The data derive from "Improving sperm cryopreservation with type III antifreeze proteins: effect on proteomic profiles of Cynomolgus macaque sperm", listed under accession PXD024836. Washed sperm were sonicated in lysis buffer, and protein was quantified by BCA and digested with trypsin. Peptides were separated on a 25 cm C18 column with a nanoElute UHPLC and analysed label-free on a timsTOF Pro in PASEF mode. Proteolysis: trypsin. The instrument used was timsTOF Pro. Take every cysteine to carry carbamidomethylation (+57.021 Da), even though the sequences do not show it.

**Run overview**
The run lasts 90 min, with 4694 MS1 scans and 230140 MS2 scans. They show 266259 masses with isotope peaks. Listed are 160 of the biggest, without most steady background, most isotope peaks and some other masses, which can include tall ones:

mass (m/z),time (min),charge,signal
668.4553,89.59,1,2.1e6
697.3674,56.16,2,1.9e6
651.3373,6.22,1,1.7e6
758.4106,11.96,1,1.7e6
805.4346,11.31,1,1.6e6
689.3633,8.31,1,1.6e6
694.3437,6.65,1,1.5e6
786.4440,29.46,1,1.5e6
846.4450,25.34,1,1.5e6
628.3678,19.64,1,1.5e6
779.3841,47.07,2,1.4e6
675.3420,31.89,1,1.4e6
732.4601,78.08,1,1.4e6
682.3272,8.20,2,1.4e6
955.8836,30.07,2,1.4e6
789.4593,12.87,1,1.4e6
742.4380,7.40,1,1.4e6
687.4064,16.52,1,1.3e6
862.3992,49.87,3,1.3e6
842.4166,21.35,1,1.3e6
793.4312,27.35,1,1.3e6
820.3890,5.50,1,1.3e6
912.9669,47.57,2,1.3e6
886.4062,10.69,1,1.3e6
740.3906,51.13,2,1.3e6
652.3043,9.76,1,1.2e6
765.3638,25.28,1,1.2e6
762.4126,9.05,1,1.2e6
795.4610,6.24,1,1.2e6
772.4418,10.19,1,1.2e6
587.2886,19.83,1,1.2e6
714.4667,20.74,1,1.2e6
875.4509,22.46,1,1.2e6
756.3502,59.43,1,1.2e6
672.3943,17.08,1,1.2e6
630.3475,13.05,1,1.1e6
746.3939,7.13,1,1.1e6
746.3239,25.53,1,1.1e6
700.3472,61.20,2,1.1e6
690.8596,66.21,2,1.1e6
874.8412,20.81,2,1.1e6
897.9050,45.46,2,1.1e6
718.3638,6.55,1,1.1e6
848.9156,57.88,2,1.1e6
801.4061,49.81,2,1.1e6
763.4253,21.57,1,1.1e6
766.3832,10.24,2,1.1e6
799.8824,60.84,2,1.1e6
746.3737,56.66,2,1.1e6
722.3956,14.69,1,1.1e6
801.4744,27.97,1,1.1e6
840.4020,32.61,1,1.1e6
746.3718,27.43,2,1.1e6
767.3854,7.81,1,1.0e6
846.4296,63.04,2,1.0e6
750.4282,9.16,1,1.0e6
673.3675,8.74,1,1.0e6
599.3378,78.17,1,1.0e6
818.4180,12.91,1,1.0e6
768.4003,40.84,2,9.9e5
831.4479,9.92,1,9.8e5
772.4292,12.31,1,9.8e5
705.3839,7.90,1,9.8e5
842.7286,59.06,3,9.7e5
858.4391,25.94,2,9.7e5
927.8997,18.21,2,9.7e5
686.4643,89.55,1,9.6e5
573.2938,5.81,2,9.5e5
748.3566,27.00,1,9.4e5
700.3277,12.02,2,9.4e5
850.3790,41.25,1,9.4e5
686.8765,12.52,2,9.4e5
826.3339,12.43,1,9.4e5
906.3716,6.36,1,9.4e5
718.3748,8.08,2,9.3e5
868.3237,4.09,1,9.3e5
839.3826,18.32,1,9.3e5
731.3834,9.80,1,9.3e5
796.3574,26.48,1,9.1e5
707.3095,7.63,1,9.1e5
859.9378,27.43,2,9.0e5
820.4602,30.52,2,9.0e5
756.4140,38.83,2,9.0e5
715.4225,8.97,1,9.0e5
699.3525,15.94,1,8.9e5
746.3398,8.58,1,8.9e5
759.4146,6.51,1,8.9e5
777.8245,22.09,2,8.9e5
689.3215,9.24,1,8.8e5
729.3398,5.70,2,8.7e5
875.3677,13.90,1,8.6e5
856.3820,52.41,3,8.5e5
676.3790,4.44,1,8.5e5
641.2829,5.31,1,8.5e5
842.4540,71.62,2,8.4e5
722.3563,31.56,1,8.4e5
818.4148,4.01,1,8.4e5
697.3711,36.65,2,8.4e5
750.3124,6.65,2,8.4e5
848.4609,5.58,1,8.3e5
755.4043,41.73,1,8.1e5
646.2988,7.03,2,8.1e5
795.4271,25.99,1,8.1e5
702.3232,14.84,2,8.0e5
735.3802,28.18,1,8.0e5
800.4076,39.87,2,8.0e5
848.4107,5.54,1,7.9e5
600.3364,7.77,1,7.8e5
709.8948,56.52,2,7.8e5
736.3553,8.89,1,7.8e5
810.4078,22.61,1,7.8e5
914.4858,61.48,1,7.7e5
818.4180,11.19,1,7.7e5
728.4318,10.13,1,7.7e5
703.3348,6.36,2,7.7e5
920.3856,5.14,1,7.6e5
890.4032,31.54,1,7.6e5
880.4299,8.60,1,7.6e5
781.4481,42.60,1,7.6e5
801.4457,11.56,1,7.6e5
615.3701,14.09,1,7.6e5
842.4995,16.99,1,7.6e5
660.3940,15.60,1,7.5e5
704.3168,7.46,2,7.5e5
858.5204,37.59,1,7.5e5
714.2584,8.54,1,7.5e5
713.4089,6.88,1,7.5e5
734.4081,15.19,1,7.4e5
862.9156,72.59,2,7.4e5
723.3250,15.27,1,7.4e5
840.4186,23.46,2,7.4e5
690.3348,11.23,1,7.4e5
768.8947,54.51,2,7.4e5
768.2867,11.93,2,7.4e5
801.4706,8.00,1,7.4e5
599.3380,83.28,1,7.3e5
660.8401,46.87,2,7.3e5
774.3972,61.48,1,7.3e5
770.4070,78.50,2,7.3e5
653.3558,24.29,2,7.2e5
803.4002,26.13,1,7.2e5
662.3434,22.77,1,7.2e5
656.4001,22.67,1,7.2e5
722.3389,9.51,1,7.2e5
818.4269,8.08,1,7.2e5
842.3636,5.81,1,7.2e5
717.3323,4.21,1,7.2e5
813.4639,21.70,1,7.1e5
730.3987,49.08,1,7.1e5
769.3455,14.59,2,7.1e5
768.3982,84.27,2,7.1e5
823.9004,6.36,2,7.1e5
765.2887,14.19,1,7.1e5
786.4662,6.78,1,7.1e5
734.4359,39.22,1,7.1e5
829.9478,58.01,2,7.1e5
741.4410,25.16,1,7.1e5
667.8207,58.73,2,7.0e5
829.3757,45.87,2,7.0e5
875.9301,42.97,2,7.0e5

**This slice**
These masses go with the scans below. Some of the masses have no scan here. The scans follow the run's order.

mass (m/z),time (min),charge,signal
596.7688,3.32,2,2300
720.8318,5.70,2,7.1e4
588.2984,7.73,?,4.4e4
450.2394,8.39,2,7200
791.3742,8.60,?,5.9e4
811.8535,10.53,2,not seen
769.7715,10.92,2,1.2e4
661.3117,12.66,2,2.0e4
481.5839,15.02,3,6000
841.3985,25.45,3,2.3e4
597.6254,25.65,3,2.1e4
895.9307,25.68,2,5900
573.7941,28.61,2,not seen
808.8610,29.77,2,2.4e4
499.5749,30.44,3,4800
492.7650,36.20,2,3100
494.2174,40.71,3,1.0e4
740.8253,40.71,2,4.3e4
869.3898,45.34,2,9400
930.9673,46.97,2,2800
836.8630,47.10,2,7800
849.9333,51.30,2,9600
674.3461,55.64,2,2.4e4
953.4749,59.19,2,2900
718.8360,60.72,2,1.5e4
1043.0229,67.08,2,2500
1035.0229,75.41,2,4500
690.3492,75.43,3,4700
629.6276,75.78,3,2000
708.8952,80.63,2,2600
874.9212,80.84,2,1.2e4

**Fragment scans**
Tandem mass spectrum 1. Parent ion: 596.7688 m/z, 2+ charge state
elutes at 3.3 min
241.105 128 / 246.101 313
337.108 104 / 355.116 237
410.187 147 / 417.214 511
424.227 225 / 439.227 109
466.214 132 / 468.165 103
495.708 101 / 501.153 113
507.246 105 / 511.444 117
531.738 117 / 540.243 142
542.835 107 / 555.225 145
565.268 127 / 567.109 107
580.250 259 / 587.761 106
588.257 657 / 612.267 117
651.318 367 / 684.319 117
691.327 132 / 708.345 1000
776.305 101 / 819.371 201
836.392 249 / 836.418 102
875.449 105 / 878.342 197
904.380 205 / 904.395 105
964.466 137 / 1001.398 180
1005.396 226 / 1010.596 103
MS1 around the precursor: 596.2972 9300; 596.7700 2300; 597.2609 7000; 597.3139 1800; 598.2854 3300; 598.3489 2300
Proposed sequence: (+42.01)-ADQQGPHQNR
Estimated confidence: 0.99
Alternatives: n/a
What each peak is: 417.21 is y3, 651.32 is y5, 708.35 is y6, 836.42 is y7, 964.47 is y8, 540.24 is y9 2+, 904.40 is b8, 691.33 is y6-NH3, 819.37 is y7-NH3, 410.19 is y7-NH3 2+, 531.74 is y9-NH3 2+, 468.17 is b4-NH3, 1001.40 is b9-NH3, 587.76 is p-H2O 2+, 588.26 is p-NH3 2+

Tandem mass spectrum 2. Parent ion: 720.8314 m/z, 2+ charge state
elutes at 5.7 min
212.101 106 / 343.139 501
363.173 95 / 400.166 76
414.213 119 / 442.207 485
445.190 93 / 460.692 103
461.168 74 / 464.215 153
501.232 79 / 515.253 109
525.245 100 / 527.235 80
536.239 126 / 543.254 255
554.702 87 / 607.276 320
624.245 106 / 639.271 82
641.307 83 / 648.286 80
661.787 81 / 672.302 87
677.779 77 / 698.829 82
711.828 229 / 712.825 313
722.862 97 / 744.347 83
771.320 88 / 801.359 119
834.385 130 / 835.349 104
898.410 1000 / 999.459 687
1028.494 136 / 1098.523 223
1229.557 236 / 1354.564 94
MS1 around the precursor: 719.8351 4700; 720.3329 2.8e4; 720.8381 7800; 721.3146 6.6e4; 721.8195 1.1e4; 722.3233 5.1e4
Proposed sequence: PNMVTPGHACTQK
Estimated confidence: 0.99
Alternatives: n/a
What each peak is: 536.24 is y4, 607.28 is y5, 744.35 is y6, 801.36 is y7, 898.41 is y8, 999.46 is y9, 1098.52 is y10, 1229.56 is y11, 672.30 is y12 2+, 212.10 is b2, 343.14 is b3, 442.21 is b4, 543.25 is b5, 834.39 is b8, 525.25 is b5-H2O, 639.27 is b12-NH3 2+, 414.21 is a4, 711.83 is p-H2O 2+, 363.17 is int(PGHA), 624.25 is int(PGHACT)

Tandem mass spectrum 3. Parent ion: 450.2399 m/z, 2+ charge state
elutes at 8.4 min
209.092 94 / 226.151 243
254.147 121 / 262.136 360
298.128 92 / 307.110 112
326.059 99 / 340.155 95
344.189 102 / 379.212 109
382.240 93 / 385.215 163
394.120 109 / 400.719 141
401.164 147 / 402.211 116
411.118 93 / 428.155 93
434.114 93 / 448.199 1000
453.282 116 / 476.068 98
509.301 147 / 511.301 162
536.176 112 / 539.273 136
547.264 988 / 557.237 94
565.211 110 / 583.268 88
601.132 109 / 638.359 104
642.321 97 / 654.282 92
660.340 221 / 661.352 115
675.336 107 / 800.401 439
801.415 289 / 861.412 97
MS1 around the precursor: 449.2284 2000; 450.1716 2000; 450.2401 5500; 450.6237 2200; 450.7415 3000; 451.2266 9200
Proposed sequence: VGT(-18.01)LVGEDK
Estimated confidence: 0.85
Alternatives: n/a
What each peak is: 262.14 is y2, 448.20 is y4, 547.26 is y5, 660.34 is y6, 800.40 is y8, 509.30 is b6, 254.15 is int(GT(-18.01)L), 401.16 is int(VGED)

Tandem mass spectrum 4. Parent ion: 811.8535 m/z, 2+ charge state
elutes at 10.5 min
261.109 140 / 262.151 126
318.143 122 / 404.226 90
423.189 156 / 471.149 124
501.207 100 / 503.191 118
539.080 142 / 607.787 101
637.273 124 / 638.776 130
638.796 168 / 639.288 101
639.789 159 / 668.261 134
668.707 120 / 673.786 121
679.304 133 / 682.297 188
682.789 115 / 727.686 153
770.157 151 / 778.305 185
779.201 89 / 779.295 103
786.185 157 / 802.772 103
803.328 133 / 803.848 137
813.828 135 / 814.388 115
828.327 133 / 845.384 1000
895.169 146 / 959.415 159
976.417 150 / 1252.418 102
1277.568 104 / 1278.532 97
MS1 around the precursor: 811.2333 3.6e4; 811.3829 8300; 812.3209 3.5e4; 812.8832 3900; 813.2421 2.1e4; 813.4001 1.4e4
Proposed sequence: VCSPGYNPPSCQTR
Estimated confidence: 0.75
Alternatives: n/a
What each peak is: 404.23 is y3, 845.38 is y7, 423.19 is y7 2+, 959.42 is y8, 638.80 is y11 2+, 682.30 is y12 2+, 501.21 is b5, 778.31 is b7, 673.79 is y12-NH3 2+, 803.33 is p-NH3 2+, 318.14 is int(PGY)

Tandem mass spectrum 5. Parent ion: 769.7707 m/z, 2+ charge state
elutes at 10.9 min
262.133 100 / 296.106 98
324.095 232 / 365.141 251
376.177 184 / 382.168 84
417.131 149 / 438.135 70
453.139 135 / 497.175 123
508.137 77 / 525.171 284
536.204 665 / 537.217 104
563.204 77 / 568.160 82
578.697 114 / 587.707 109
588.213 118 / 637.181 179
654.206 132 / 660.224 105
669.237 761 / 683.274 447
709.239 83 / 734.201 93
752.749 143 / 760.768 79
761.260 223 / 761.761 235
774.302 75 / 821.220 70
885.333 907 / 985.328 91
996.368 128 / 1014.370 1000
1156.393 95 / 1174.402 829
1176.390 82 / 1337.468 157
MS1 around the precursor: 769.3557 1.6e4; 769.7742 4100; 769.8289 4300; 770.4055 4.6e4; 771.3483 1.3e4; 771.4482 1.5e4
Proposed sequence: SNYCEDSFCNDK
Estimated confidence: 0.99
Alternatives: n/a
What each peak is: 262.13 is y2, 376.18 is y3, 536.20 is y4, 683.27 is y5, 885.33 is y7, 1014.37 is y8, 1174.40 is y9, 587.71 is y9 2+, 1337.47 is y10, 669.24 is y10 2+, 365.14 is b3, 525.17 is b4, 654.21 is b5, 996.37 is y8-H2O, 1156.39 is y9-H2O, 578.70 is y9-H2O 2+, 660.22 is y10-H2O 2+, 508.14 is b4-NH3, 637.18 is b5-NH3, 985.33 is b8-H2O, 497.18 is a4, 760.77 is p-H2O 2+, 761.26 is p-NH3 2+, 324.10 is int(YC), 453.14 is int(YCE), 588.21 is y9 2+ iso1, 761.76 is p-NH3 2+ iso1

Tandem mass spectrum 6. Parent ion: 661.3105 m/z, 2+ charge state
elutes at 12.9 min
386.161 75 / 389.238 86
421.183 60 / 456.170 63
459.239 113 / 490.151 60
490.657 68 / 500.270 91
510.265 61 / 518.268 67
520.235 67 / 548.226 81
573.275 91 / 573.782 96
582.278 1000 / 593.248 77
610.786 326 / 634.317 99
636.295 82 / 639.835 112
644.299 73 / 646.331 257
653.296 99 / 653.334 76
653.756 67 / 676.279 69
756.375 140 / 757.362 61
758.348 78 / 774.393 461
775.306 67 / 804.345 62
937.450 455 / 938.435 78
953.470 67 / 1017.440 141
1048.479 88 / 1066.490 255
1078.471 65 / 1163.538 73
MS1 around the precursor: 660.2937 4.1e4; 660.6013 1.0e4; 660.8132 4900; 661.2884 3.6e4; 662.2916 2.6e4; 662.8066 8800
Proposed sequence: TGPEYQQELEK
Estimated confidence: 0.99
Alternatives: n/a
What each peak is: 389.24 is y3, 518.27 is y4, 646.33 is y5, 774.39 is y6, 937.45 is y7, 1066.49 is y8, 1163.54 is y9, 582.28 is y9 2+, 610.79 is y10 2+, 548.23 is b5, 676.28 is b6, 804.35 is b7, 500.27 is y4-H2O, 756.38 is y6-H2O, 757.36 is y6-NH3, 1048.48 is y8-H2O, 573.28 is y9-H2O 2+, 520.24 is a5, 386.16 is int(QQE), 573.78 is y9-H2O 2+ iso1

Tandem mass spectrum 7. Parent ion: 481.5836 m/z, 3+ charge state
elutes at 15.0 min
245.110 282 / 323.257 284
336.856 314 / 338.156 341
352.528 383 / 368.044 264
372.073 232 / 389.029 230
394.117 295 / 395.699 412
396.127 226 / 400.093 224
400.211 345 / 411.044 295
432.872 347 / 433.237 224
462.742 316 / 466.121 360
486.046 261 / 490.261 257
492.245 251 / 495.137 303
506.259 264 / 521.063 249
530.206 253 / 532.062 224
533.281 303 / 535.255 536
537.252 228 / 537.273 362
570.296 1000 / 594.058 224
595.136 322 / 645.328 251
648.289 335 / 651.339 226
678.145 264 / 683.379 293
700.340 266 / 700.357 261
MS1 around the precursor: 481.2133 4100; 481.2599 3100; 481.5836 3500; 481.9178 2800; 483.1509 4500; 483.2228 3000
Proposed sequence: HAFYQLIHQGTK
Estimated confidence: 0.50
Alternatives: n/a
What each peak is: 433.24 is y4, 570.30 is y5, 683.38 is y6, 338.16 is b3-H2O

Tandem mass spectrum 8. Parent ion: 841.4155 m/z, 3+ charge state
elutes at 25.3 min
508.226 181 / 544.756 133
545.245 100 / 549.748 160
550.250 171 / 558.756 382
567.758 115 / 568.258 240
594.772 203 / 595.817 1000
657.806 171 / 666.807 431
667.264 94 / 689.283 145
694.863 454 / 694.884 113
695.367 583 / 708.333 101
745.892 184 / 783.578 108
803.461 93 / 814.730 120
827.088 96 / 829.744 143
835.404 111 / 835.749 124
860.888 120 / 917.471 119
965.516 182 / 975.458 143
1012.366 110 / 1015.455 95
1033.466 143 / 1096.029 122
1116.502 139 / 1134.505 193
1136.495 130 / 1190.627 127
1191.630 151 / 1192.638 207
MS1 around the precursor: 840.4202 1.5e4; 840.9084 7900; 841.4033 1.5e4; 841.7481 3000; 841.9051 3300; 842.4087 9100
Proposed sequence: SHPHTESVGTTPTPQYQVIESVK
Estimated confidence: 0.90
Alternatives: n/a
What each peak is: 965.52 is y8, 1190.63 is y10, 595.82 is y10 2+, 694.86 is y12 2+, 917.47 is y17 2+, 689.28 is b6, 1033.47 is b10, 1134.51 is b11, 567.76 is b11 2+, 666.81 is b13 2+, 860.89 is b16 2+, 1015.46 is b10-H2O, 508.23 is b10-H2O 2+, 1116.50 is b11-H2O, 558.76 is b11-H2O 2+, 657.81 is b13-H2O 2+, 835.40 is p-H2O 3+, 835.75 is p-NH3 3+, 695.37 is y12 2+ iso1, 1191.63 is y10 iso1, 1192.64 is y10 iso2

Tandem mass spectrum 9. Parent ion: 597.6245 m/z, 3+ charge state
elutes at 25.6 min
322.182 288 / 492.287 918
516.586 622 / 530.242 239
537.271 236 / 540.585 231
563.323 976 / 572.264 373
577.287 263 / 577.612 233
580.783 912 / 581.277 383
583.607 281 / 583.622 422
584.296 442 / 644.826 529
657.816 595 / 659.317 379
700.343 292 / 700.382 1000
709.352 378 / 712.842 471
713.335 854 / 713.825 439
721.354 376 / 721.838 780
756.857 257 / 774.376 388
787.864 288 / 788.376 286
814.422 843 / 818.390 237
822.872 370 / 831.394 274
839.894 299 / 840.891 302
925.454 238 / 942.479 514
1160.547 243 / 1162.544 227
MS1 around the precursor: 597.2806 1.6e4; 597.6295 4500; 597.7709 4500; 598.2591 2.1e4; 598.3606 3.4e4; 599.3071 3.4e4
Proposed sequence: LNM(+15.99)QKSMQNHAAVFR
Estimated confidence: 0.99
Alternatives: n/a
What each peak is: 322.18 is y2, 492.29 is y4, 563.32 is y5, 700.38 is y6, 814.42 is y7, 942.48 is y8, 1160.55 is y10, 580.78 is y10 2+, 644.83 is y11 2+, 925.45 is y8-NH3, 572.26 is y10-NH3 2+, 700.34 is b6-H2O

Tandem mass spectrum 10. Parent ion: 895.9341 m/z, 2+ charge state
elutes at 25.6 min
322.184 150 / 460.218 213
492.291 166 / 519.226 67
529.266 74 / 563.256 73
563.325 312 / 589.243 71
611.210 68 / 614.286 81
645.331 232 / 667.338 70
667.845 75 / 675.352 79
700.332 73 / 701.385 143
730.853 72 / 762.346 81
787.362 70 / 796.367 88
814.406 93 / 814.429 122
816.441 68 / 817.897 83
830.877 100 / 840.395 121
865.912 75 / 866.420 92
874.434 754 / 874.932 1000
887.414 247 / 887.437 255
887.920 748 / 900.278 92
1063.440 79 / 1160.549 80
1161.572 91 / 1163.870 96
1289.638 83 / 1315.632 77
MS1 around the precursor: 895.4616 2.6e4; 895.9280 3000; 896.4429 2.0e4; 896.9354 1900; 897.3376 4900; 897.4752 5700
The same neutral mass as scan 9, at another charge and at about the same time. Shared peaks include that scan's y2, y4, y5, y7 and y10.
Proposed sequence: LNM(+15.99)QKSMQNHAAVFR
Estimated confidence: 0.85
Alternatives: n/a
What each peak is: 322.18 is y2, 492.29 is y4, 563.33 is y5, 814.43 is y7, 1160.55 is y10, 830.88 is y14-NH3 2+, 614.29 is b5-NH3, 700.33 is b6-H2O, 887.44 is p-NH3 2+

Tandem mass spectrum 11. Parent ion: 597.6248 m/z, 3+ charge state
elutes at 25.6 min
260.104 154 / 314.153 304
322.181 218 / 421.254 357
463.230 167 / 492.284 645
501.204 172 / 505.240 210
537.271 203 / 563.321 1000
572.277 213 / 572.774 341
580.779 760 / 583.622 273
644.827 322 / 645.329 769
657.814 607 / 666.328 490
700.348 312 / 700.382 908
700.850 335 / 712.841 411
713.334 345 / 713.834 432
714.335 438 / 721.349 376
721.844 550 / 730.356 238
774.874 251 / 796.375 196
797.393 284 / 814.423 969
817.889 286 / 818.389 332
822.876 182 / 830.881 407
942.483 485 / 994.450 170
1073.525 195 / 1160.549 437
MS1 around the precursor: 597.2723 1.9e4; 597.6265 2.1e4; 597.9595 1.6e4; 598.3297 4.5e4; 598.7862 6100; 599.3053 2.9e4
The same precursor as scan 9 and at about the same time. Recurring here: scan 9's y4, y5, y6, y7, y8, y10, y10 2+ and y11 2+.
Proposed sequence: LNM(+15.99)QKSMQNHAAVFR
Estimated confidence: 0.99
Alternatives: n/a
What each peak is: 322.18 is y2, 421.25 is y3, 492.28 is y4, 563.32 is y5, 700.38 is y6, 814.42 is y7, 942.48 is y8, 1073.53 is y9, 537.27 is y9 2+, 1160.55 is y10, 580.78 is y10 2+, 644.83 is y11 2+, 797.39 is y7-NH3, 463.23 is y8-NH3 2+, 830.88 is y14-NH3 2+, 700.35 is b6-H2O, 260.10 is int(MQ)

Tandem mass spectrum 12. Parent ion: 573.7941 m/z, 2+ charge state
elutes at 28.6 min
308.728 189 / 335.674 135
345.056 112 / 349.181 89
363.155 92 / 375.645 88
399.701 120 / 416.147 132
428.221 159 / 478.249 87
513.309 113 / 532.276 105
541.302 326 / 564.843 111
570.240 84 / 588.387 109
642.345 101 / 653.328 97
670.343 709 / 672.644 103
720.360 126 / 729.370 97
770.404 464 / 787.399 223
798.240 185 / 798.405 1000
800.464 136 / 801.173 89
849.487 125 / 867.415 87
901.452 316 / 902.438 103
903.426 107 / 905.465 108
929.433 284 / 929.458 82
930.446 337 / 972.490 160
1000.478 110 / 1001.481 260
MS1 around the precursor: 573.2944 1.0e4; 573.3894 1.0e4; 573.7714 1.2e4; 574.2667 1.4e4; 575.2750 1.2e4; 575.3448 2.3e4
Proposed sequence: RPSSLEQMAK
Estimated confidence: 0.99
Alternatives: n/a
What each peak is: 349.18 is y3, 428.22 is b4, 541.30 is b5, 670.34 is b6, 335.67 is b6 2+, 798.41 is b7, 399.70 is b7 2+, 929.46 is b8, 1000.48 is b9, 972.49 is y9-H2O, 653.33 is b6-NH3, 513.31 is a5, 770.40 is a7, 901.45 is a8

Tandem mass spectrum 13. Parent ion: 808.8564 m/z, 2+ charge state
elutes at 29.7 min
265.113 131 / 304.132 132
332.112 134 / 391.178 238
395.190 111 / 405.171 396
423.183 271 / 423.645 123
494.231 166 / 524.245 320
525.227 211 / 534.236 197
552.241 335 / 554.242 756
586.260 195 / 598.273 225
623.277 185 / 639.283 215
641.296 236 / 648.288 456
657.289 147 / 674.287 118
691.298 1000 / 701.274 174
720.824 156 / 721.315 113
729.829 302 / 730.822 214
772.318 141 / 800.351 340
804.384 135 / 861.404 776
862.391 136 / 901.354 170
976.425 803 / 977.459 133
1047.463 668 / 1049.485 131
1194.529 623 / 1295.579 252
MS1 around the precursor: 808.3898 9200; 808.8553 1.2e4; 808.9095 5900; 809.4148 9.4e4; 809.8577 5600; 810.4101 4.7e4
Proposed sequence: GTYTFADGLHYDEK
Estimated confidence: 0.99
Alternatives: n/a
What each peak is: 391.18 is y3, 554.24 is y4, 691.30 is y5, 804.38 is y6, 861.40 is y7, 976.43 is y8, 1047.46 is y9, 1194.53 is y10, 1295.58 is y11, 648.29 is y11 2+, 729.83 is y12 2+, 423.18 is b4, 641.30 is b6, 639.28 is y11-H2O 2+, 720.82 is y12-H2O 2+, 721.32 is y12-NH3 2+, 304.13 is b3-H2O, 405.17 is b4-H2O, 552.24 is b5-H2O, 623.28 is b6-H2O, 395.19 is a4, 800.35 is p-NH3 2+

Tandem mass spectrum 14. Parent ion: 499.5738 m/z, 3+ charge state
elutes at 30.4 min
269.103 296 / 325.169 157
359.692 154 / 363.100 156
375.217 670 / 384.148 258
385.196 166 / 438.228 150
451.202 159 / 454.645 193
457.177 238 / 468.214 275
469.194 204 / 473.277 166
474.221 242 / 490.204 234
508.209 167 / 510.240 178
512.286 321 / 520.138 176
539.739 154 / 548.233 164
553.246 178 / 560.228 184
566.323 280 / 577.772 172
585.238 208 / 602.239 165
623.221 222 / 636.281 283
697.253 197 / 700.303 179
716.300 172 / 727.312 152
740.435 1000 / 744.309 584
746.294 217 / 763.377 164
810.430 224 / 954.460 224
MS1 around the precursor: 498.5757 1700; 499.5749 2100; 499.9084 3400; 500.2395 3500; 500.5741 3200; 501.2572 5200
Proposed sequence: no peptide assigned

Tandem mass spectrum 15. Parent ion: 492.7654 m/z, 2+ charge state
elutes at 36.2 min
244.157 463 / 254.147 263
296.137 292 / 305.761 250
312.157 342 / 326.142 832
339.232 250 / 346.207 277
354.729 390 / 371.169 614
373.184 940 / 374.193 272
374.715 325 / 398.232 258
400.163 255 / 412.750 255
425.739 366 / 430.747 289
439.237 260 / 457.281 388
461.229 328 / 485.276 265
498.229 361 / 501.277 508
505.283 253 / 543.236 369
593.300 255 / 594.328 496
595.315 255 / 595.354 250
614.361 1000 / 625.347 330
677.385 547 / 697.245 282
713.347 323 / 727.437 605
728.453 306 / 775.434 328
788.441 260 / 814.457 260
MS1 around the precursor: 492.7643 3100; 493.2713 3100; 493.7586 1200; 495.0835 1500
Proposed sequence: CPLLKPWA
Estimated confidence: 0.99
Alternatives: n/a
What each peak is: 373.18 is y3, 501.28 is y4, 614.36 is y5, 727.44 is y6, 412.75 is y7 2+, 371.17 is b3, 594.33 is b5-H2O, 595.32 is b5-NH3, 439.24 is b7-H2O 2+

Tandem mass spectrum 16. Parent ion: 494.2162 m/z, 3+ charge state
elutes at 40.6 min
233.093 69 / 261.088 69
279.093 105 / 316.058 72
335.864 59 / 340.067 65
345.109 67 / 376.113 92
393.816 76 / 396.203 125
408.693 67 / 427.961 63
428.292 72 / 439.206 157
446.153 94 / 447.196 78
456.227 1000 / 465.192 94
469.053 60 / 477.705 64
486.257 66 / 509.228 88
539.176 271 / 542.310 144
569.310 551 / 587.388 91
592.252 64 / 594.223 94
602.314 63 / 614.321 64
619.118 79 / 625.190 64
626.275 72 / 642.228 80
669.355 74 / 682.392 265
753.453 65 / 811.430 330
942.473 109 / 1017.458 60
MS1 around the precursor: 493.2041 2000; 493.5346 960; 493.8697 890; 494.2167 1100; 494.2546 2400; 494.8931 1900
Proposed sequence: YDEMMELLGSHR
Estimated confidence: 0.99
Alternatives: n/a
What each peak is: 456.23 is y4, 569.31 is y5, 682.39 is y6, 811.43 is y7, 942.47 is y8, 279.09 is b2, 539.18 is b4, 233.09 is int(EM-CO), 261.09 is int(EM), 376.11 is int(DEM)

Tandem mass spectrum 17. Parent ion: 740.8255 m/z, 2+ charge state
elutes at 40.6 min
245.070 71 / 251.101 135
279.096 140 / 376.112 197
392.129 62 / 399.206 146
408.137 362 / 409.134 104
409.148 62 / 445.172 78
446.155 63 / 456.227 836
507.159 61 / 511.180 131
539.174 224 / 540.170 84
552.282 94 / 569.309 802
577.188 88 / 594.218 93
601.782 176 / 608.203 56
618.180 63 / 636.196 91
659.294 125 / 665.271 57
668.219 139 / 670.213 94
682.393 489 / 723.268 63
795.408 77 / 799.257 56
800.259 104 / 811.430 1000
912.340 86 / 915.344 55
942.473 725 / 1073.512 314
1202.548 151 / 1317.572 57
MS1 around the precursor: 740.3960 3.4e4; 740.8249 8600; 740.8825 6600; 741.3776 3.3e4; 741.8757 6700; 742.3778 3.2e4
Same neutral mass as scan 16, in a different charge state and at about the same time. Shared peaks include that scan's b2, b4, y4, y5, y6, y7 and y8.
Proposed sequence: YDEMMELLGSHR
Estimated confidence: 0.99
Alternatives: n/a
What each peak is: 399.21 is y3, 456.23 is y4, 569.31 is y5, 682.39 is y6, 811.43 is y7, 942.47 is y8, 1073.51 is y9, 1202.55 is y10, 601.78 is y10 2+, 1317.57 is y11, 659.29 is y11 2+, 279.10 is b2, 408.14 is b3, 539.17 is b4, 670.21 is b5, 799.26 is b6, 912.34 is b7, 552.28 is y5-NH3, 251.10 is a2, 511.18 is a4, 376.11 is int(DEM), 392.13 is int(EMM)

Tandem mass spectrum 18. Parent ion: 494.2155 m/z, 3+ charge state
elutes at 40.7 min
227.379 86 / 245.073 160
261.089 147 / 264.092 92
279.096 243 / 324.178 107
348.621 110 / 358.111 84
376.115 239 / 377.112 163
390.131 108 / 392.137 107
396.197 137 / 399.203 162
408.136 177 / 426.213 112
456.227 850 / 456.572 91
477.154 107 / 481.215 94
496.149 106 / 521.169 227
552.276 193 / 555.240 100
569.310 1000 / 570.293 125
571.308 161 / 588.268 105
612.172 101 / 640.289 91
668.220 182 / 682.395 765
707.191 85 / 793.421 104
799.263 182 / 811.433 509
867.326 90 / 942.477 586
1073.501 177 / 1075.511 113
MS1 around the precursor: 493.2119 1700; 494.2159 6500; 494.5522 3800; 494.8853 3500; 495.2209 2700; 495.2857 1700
Same precursor as scan 16 and at about the same time. The peaks in common include scan 16's b2, y4, y5, y6, y7 and y8.
Proposed sequence: YDEMMELLGSHR
Estimated confidence: 0.99
Alternatives: n/a
What each peak is: 399.20 is y3, 456.23 is y4, 569.31 is y5, 682.40 is y6, 811.43 is y7, 942.48 is y8, 1073.50 is y9, 279.10 is b2, 408.14 is b3, 799.26 is b6, 552.28 is y5-NH3, 793.42 is y7-H2O, 261.09 is b2-H2O, 390.13 is b3-H2O, 521.17 is b4-H2O, 245.07 is int(DE), 376.12 is int(DEM)

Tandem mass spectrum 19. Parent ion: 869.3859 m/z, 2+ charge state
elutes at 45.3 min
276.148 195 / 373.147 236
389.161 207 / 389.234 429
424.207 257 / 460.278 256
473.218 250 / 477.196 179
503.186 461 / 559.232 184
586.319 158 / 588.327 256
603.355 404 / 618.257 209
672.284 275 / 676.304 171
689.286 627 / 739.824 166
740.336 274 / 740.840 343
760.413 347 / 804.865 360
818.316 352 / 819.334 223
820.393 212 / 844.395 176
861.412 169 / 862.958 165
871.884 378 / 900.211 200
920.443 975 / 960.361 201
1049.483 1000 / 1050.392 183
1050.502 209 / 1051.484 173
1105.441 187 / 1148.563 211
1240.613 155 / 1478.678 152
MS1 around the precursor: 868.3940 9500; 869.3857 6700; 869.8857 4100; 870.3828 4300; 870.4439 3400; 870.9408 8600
Proposed sequence: MQQDSVECATQALEK
Estimated confidence: 0.99
Alternatives: n/a
What each peak is: 276.15 is y2, 389.23 is y3, 460.28 is y4, 588.33 is y5, 760.41 is y7, 920.44 is y8, 1049.48 is y9, 1148.56 is y10, 1478.68 is y13, 739.82 is y13 2+, 503.19 is b4, 689.29 is b6, 818.32 is b7, 960.36 is b8-H2O

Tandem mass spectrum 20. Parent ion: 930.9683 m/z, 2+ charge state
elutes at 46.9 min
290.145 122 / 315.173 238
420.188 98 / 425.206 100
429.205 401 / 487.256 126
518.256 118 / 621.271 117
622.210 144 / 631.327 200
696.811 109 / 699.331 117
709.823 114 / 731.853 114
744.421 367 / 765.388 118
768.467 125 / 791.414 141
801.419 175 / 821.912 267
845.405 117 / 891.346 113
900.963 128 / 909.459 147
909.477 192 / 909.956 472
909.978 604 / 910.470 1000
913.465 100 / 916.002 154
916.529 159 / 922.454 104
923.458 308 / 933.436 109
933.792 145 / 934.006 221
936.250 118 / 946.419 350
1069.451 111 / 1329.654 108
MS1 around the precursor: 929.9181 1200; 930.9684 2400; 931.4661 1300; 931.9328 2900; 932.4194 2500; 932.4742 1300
Proposed sequence: none found

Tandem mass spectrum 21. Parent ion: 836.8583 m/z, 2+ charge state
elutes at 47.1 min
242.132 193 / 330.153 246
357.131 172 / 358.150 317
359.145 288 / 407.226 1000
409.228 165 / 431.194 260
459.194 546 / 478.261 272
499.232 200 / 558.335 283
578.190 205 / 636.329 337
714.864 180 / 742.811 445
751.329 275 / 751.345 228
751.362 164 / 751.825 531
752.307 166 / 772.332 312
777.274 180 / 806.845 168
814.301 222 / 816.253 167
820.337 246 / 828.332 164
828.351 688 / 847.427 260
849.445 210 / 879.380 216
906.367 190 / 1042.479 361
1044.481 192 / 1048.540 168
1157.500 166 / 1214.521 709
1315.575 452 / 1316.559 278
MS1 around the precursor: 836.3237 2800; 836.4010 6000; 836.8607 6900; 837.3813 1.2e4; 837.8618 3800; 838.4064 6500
Proposed sequence: GNWTGDYQDGTAPYK
Estimated confidence: 0.99
Alternatives: n/a
What each peak is: 407.23 is y3, 478.26 is y4, 636.33 is y6, 751.36 is y7, 1042.48 is y9, 1157.50 is y10, 1214.52 is y11, 1315.58 is y12, 751.33 is y13 2+, 358.15 is b3, 459.19 is b4, 742.81 is y13-NH3 2+, 777.27 is b7-NH3, 330.15 is a3, 828.35 is p-NH3 2+

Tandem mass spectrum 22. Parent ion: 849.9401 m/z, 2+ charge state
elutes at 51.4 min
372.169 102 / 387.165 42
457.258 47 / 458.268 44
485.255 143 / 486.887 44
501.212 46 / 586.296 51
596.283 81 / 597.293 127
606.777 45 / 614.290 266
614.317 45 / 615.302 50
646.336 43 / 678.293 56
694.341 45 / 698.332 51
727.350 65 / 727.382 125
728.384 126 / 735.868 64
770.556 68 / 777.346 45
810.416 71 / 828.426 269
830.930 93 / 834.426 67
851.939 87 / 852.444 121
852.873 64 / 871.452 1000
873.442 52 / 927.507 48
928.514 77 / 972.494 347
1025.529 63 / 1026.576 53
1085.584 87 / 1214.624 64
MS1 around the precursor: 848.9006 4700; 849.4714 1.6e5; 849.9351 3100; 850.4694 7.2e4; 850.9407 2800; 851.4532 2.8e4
Proposed sequence: ELELELTPQGTLAER
Estimated confidence: 0.90
Alternatives: n/a
What each peak is: 871.45 is y8, 972.49 is y9, 1085.58 is y10, 1214.62 is y11, 372.17 is b3, 485.26 is b4, 614.29 is b5, 727.38 is b6, 828.43 is b7, 596.28 is b5-H2O, 810.42 is b7-H2O, 457.26 is a4

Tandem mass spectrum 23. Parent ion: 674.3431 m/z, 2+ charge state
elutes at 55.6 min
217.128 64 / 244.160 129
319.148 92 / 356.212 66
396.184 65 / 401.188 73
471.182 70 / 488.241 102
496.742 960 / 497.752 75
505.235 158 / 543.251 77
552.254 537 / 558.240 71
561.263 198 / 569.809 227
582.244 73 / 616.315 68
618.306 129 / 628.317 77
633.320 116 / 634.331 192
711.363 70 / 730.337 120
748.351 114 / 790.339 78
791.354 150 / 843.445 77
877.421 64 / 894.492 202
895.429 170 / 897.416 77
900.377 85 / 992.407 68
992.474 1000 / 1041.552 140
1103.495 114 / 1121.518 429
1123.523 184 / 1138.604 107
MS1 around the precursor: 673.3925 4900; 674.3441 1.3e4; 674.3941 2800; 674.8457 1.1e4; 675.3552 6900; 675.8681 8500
Proposed sequence: LLEPFDKWDGK
Estimated confidence: 0.99
Alternatives: n/a
What each peak is: 505.24 is y4, 633.32 is y5, 748.35 is y6, 895.43 is y7, 992.47 is y8, 496.74 is y8 2+, 1121.52 is y9, 561.26 is y9 2+, 356.21 is b3, 843.45 is b7, 616.32 is y5-NH3, 730.34 is y6-H2O, 877.42 is y7-H2O, 1103.50 is y9-H2O, 552.25 is y9-H2O 2+

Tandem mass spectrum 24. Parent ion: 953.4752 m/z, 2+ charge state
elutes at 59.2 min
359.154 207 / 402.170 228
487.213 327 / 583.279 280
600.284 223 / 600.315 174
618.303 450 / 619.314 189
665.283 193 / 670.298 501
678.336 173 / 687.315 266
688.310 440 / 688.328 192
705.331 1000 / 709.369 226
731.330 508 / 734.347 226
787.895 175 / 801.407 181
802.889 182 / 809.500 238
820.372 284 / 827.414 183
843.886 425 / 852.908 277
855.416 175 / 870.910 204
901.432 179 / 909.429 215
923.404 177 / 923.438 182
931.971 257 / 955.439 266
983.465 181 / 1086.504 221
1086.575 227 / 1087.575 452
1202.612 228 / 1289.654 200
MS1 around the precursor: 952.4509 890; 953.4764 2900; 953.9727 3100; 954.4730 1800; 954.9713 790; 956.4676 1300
Proposed sequence: TTNSTLSPLK(+43.01)SCQLELA
Estimated confidence: 0.40
Alternatives: n/a
What each peak is: 820.37 is y7, 618.30 is b6, 705.33 is b7, 1086.58 is b10, 787.90 is b14 2+, 487.21 is b5-H2O, 600.28 is b6-H2O, 687.32 is b7-H2O, 688.31 is b7-NH3, 843.89 is b15-NH3 2+

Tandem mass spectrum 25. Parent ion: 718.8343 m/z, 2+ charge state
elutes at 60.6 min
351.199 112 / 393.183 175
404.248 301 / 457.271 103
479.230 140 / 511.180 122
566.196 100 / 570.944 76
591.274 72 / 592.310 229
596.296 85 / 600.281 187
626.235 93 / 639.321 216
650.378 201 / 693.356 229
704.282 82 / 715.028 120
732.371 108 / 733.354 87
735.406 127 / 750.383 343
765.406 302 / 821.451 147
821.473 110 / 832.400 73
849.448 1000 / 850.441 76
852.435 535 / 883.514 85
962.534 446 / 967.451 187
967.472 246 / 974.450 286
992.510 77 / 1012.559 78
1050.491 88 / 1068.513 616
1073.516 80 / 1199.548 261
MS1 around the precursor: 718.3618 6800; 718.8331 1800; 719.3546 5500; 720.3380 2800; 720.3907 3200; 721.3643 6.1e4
Proposed sequence: SFEVSEMYIFGK
Estimated confidence: 0.90
Alternatives: n/a
What each peak is: 351.20 is y3, 974.45 is y8, 1073.52 is y9, 479.23 is y8-NH3 2+

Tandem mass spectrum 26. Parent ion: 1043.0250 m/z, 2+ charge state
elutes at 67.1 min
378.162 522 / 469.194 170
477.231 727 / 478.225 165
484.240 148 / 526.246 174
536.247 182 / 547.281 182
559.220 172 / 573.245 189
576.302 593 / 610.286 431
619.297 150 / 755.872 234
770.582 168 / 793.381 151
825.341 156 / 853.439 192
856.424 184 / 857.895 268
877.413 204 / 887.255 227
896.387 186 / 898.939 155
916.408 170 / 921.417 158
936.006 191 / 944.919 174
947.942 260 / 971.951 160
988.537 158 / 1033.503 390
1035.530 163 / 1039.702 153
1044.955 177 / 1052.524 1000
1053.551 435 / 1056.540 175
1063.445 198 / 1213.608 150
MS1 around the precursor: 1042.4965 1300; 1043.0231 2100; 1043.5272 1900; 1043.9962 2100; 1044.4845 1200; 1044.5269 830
Proposed sequence: DVYVVTDQIPVFVTM(+15.99)SQK
Estimated confidence: 0.90
Alternatives: n/a
What each peak is: 610.29 is y5, 856.42 is y7, 1052.52 is y9, 378.16 is b3, 477.23 is b4, 576.30 is b5, 1033.50 is b9, 988.54 is y9-CH4SO, 1035.53 is y9-NH3

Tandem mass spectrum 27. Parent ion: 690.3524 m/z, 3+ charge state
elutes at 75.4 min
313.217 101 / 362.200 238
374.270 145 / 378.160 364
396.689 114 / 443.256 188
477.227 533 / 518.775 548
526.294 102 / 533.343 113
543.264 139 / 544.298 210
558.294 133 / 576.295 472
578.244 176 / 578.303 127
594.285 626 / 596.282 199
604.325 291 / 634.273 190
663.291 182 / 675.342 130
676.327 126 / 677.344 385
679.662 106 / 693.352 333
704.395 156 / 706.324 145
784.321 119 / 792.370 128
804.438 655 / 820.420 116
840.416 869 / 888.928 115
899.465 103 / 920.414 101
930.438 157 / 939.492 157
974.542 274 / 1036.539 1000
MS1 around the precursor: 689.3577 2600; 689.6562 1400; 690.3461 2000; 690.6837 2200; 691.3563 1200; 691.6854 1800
Compared with scan 26, the neutral mass is about 16.00 Da lighter. The peaks in common include that scan's b3, b4 and b5. Shifted by that mass: that scan's y5 to 594.29, y7 to 840.42, y9 to 1036.54.
Proposed sequence: DVYVVTDQIPVFVTMSQK
Estimated confidence: 0.99
Alternatives: n/a
What each peak is: 362.20 is y3, 594.29 is y5, 693.35 is y6, 840.42 is y7, 939.49 is y8, 1036.54 is y9, 518.78 is y9 2+, 378.16 is b3, 477.23 is b4, 576.30 is b5, 677.34 is b6, 792.37 is b7, 920.41 is b8, 675.34 is y6-H2O, 676.33 is y6-NH3, 558.29 is b5-H2O

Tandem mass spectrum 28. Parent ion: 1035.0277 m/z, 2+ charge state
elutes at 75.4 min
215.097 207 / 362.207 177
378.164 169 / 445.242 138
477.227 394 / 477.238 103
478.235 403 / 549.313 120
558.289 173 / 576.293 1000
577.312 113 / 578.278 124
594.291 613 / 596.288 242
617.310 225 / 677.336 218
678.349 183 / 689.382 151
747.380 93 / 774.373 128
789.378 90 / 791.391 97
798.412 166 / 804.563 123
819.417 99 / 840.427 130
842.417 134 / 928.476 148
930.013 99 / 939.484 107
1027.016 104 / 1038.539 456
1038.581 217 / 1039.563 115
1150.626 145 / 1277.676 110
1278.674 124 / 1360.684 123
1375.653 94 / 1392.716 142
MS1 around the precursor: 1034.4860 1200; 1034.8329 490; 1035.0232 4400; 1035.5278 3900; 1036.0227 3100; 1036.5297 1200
Same neutral mass as scan 27, in a different charge state and at about the same time. The peaks in common include that scan's b3, b4, b5, y3, y5, y7 and y8.
Proposed sequence: DVYVVTDQIPVFVTMSQK
Estimated confidence: 0.99
Alternatives: n/a
What each peak is: 362.21 is y3, 594.29 is y5, 840.43 is y7, 939.48 is y8, 1277.68 is y11, 1392.72 is y12, 747.38 is y13 2+, 378.16 is b3, 477.24 is b4, 576.29 is b5, 558.29 is b5-H2O, 774.37 is b7-H2O, 1278.67 is y11 iso1

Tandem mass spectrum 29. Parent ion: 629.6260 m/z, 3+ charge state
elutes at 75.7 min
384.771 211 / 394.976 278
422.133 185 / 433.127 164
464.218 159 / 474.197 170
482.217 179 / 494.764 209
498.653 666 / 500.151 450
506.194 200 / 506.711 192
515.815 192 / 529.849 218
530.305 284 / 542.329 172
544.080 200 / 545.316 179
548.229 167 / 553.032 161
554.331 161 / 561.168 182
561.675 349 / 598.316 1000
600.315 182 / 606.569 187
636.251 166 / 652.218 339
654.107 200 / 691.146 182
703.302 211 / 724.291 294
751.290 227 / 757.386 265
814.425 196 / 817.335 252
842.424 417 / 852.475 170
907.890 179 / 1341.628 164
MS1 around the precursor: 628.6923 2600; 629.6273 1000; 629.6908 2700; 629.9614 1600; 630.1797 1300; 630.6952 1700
Proposed sequence: VVAVNDPFIDPEYM(+15.99)VY
Estimated confidence: 0.55
Alternatives: n/a
What each peak is: 817.34 is y6, 598.32 is b6, 842.42 is b8

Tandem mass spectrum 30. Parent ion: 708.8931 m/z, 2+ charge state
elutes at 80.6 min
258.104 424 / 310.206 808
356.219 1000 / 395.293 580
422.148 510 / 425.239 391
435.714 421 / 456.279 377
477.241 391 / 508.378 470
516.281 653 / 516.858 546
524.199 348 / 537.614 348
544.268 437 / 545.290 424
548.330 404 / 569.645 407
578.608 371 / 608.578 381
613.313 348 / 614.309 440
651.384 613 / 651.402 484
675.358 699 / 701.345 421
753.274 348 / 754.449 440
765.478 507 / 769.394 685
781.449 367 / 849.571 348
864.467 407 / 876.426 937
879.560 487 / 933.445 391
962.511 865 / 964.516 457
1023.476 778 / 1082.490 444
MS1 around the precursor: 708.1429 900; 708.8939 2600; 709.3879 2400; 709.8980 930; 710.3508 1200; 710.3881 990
Proposed sequence: LLEVPVLLTEQY
Estimated confidence: 0.45
Alternatives: n/a
What each peak is: 962.51 is y8, 356.22 is b3, 651.40 is b6, 422.15 is y3-NH3

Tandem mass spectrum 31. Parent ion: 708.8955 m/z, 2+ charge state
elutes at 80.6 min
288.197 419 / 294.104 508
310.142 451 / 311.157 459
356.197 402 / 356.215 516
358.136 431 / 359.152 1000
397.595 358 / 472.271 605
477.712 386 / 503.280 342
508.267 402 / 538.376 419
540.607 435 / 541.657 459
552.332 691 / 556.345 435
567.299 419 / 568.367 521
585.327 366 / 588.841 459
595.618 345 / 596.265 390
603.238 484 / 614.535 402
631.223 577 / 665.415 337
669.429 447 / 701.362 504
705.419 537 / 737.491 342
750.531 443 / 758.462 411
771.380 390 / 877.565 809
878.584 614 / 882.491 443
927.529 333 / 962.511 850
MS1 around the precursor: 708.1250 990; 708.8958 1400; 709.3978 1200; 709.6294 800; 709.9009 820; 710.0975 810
Proposed sequence: LLEVPVLLTEQY
Estimated confidence: 0.55
Alternatives: n/a
What each peak is: 310.14 is y2, 962.51 is y8, 356.22 is b3, 552.33 is b5, 877.57 is b8

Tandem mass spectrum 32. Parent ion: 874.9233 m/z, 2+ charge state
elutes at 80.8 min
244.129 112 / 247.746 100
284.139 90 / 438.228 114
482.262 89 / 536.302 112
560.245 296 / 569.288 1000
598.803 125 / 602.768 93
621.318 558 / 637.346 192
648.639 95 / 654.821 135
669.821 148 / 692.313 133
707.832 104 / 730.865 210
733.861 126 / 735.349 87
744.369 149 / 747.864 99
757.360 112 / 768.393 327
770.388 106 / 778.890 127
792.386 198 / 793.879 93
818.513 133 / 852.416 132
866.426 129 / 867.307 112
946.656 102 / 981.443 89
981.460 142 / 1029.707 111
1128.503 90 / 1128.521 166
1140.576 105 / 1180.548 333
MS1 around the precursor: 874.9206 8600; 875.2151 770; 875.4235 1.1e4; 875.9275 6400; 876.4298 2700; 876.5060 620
Proposed sequence: DKEPVPWEFPSSLAF
Estimated confidence: 0.90
Alternatives: n/a
What each peak is: 621.32 is y6, 768.39 is y7, 1180.55 is y10, 244.13 is b2, 569.29 is b5, 852.42 is b7, 981.46 is b8, 1128.52 is b9, 792.39 is b14 2+, 747.86 is b13-H2O 2+, 866.43 is p-NH3 2+, 284.14 is int(PW), 560.25 is int(PWEF)

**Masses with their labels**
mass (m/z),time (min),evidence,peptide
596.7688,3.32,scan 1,(+42.01)-ADQQGPHQNR
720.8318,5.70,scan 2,PNMVTPGHACTQK
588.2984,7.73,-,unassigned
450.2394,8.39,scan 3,VGT(-18.01)LVGEDK
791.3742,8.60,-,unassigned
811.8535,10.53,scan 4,VCSPGYNPPSCQTR (uncertain)
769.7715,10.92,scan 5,SNYCEDSFCNDK
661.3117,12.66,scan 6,TGPEYQQELEK
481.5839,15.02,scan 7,HAFYQLIHQGTK (only a guess)
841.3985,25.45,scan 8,SHPHTESVGTTPTPQYQVIESVK
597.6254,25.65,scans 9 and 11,LNM(+15.99)QKSMQNHAAVFR
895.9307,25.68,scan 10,LNM(+15.99)QKSMQNHAAVFR
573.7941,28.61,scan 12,RPSSLEQMAK
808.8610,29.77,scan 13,GTYTFADGLHYDEK
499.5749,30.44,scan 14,unassigned
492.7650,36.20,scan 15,CPLLKPWA
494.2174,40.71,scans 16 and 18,YDEMMELLGSHR
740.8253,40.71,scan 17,YDEMMELLGSHR
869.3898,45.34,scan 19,MQQDSVECATQALEK
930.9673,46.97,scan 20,unassigned
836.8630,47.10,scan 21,GNWTGDYQDGTAPYK
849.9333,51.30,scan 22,ELELELTPQGTLAER
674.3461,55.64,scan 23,LLEPFDKWDGK
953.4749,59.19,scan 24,TTNSTLSPLK(+43.01)SCQLELA (only a guess)
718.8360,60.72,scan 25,SFEVSEMYIFGK
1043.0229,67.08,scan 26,DVYVVTDQIPVFVTM(+15.99)SQK
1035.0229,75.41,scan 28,DVYVVTDQIPVFVTMSQK
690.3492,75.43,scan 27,DVYVVTDQIPVFVTMSQK
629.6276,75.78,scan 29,VVAVNDPFIDPEYM(+15.99)VY (uncertain)
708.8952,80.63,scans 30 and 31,LLEVPVLLTEQY (uncertain)
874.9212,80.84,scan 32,DKEPVPWEFPSSLAF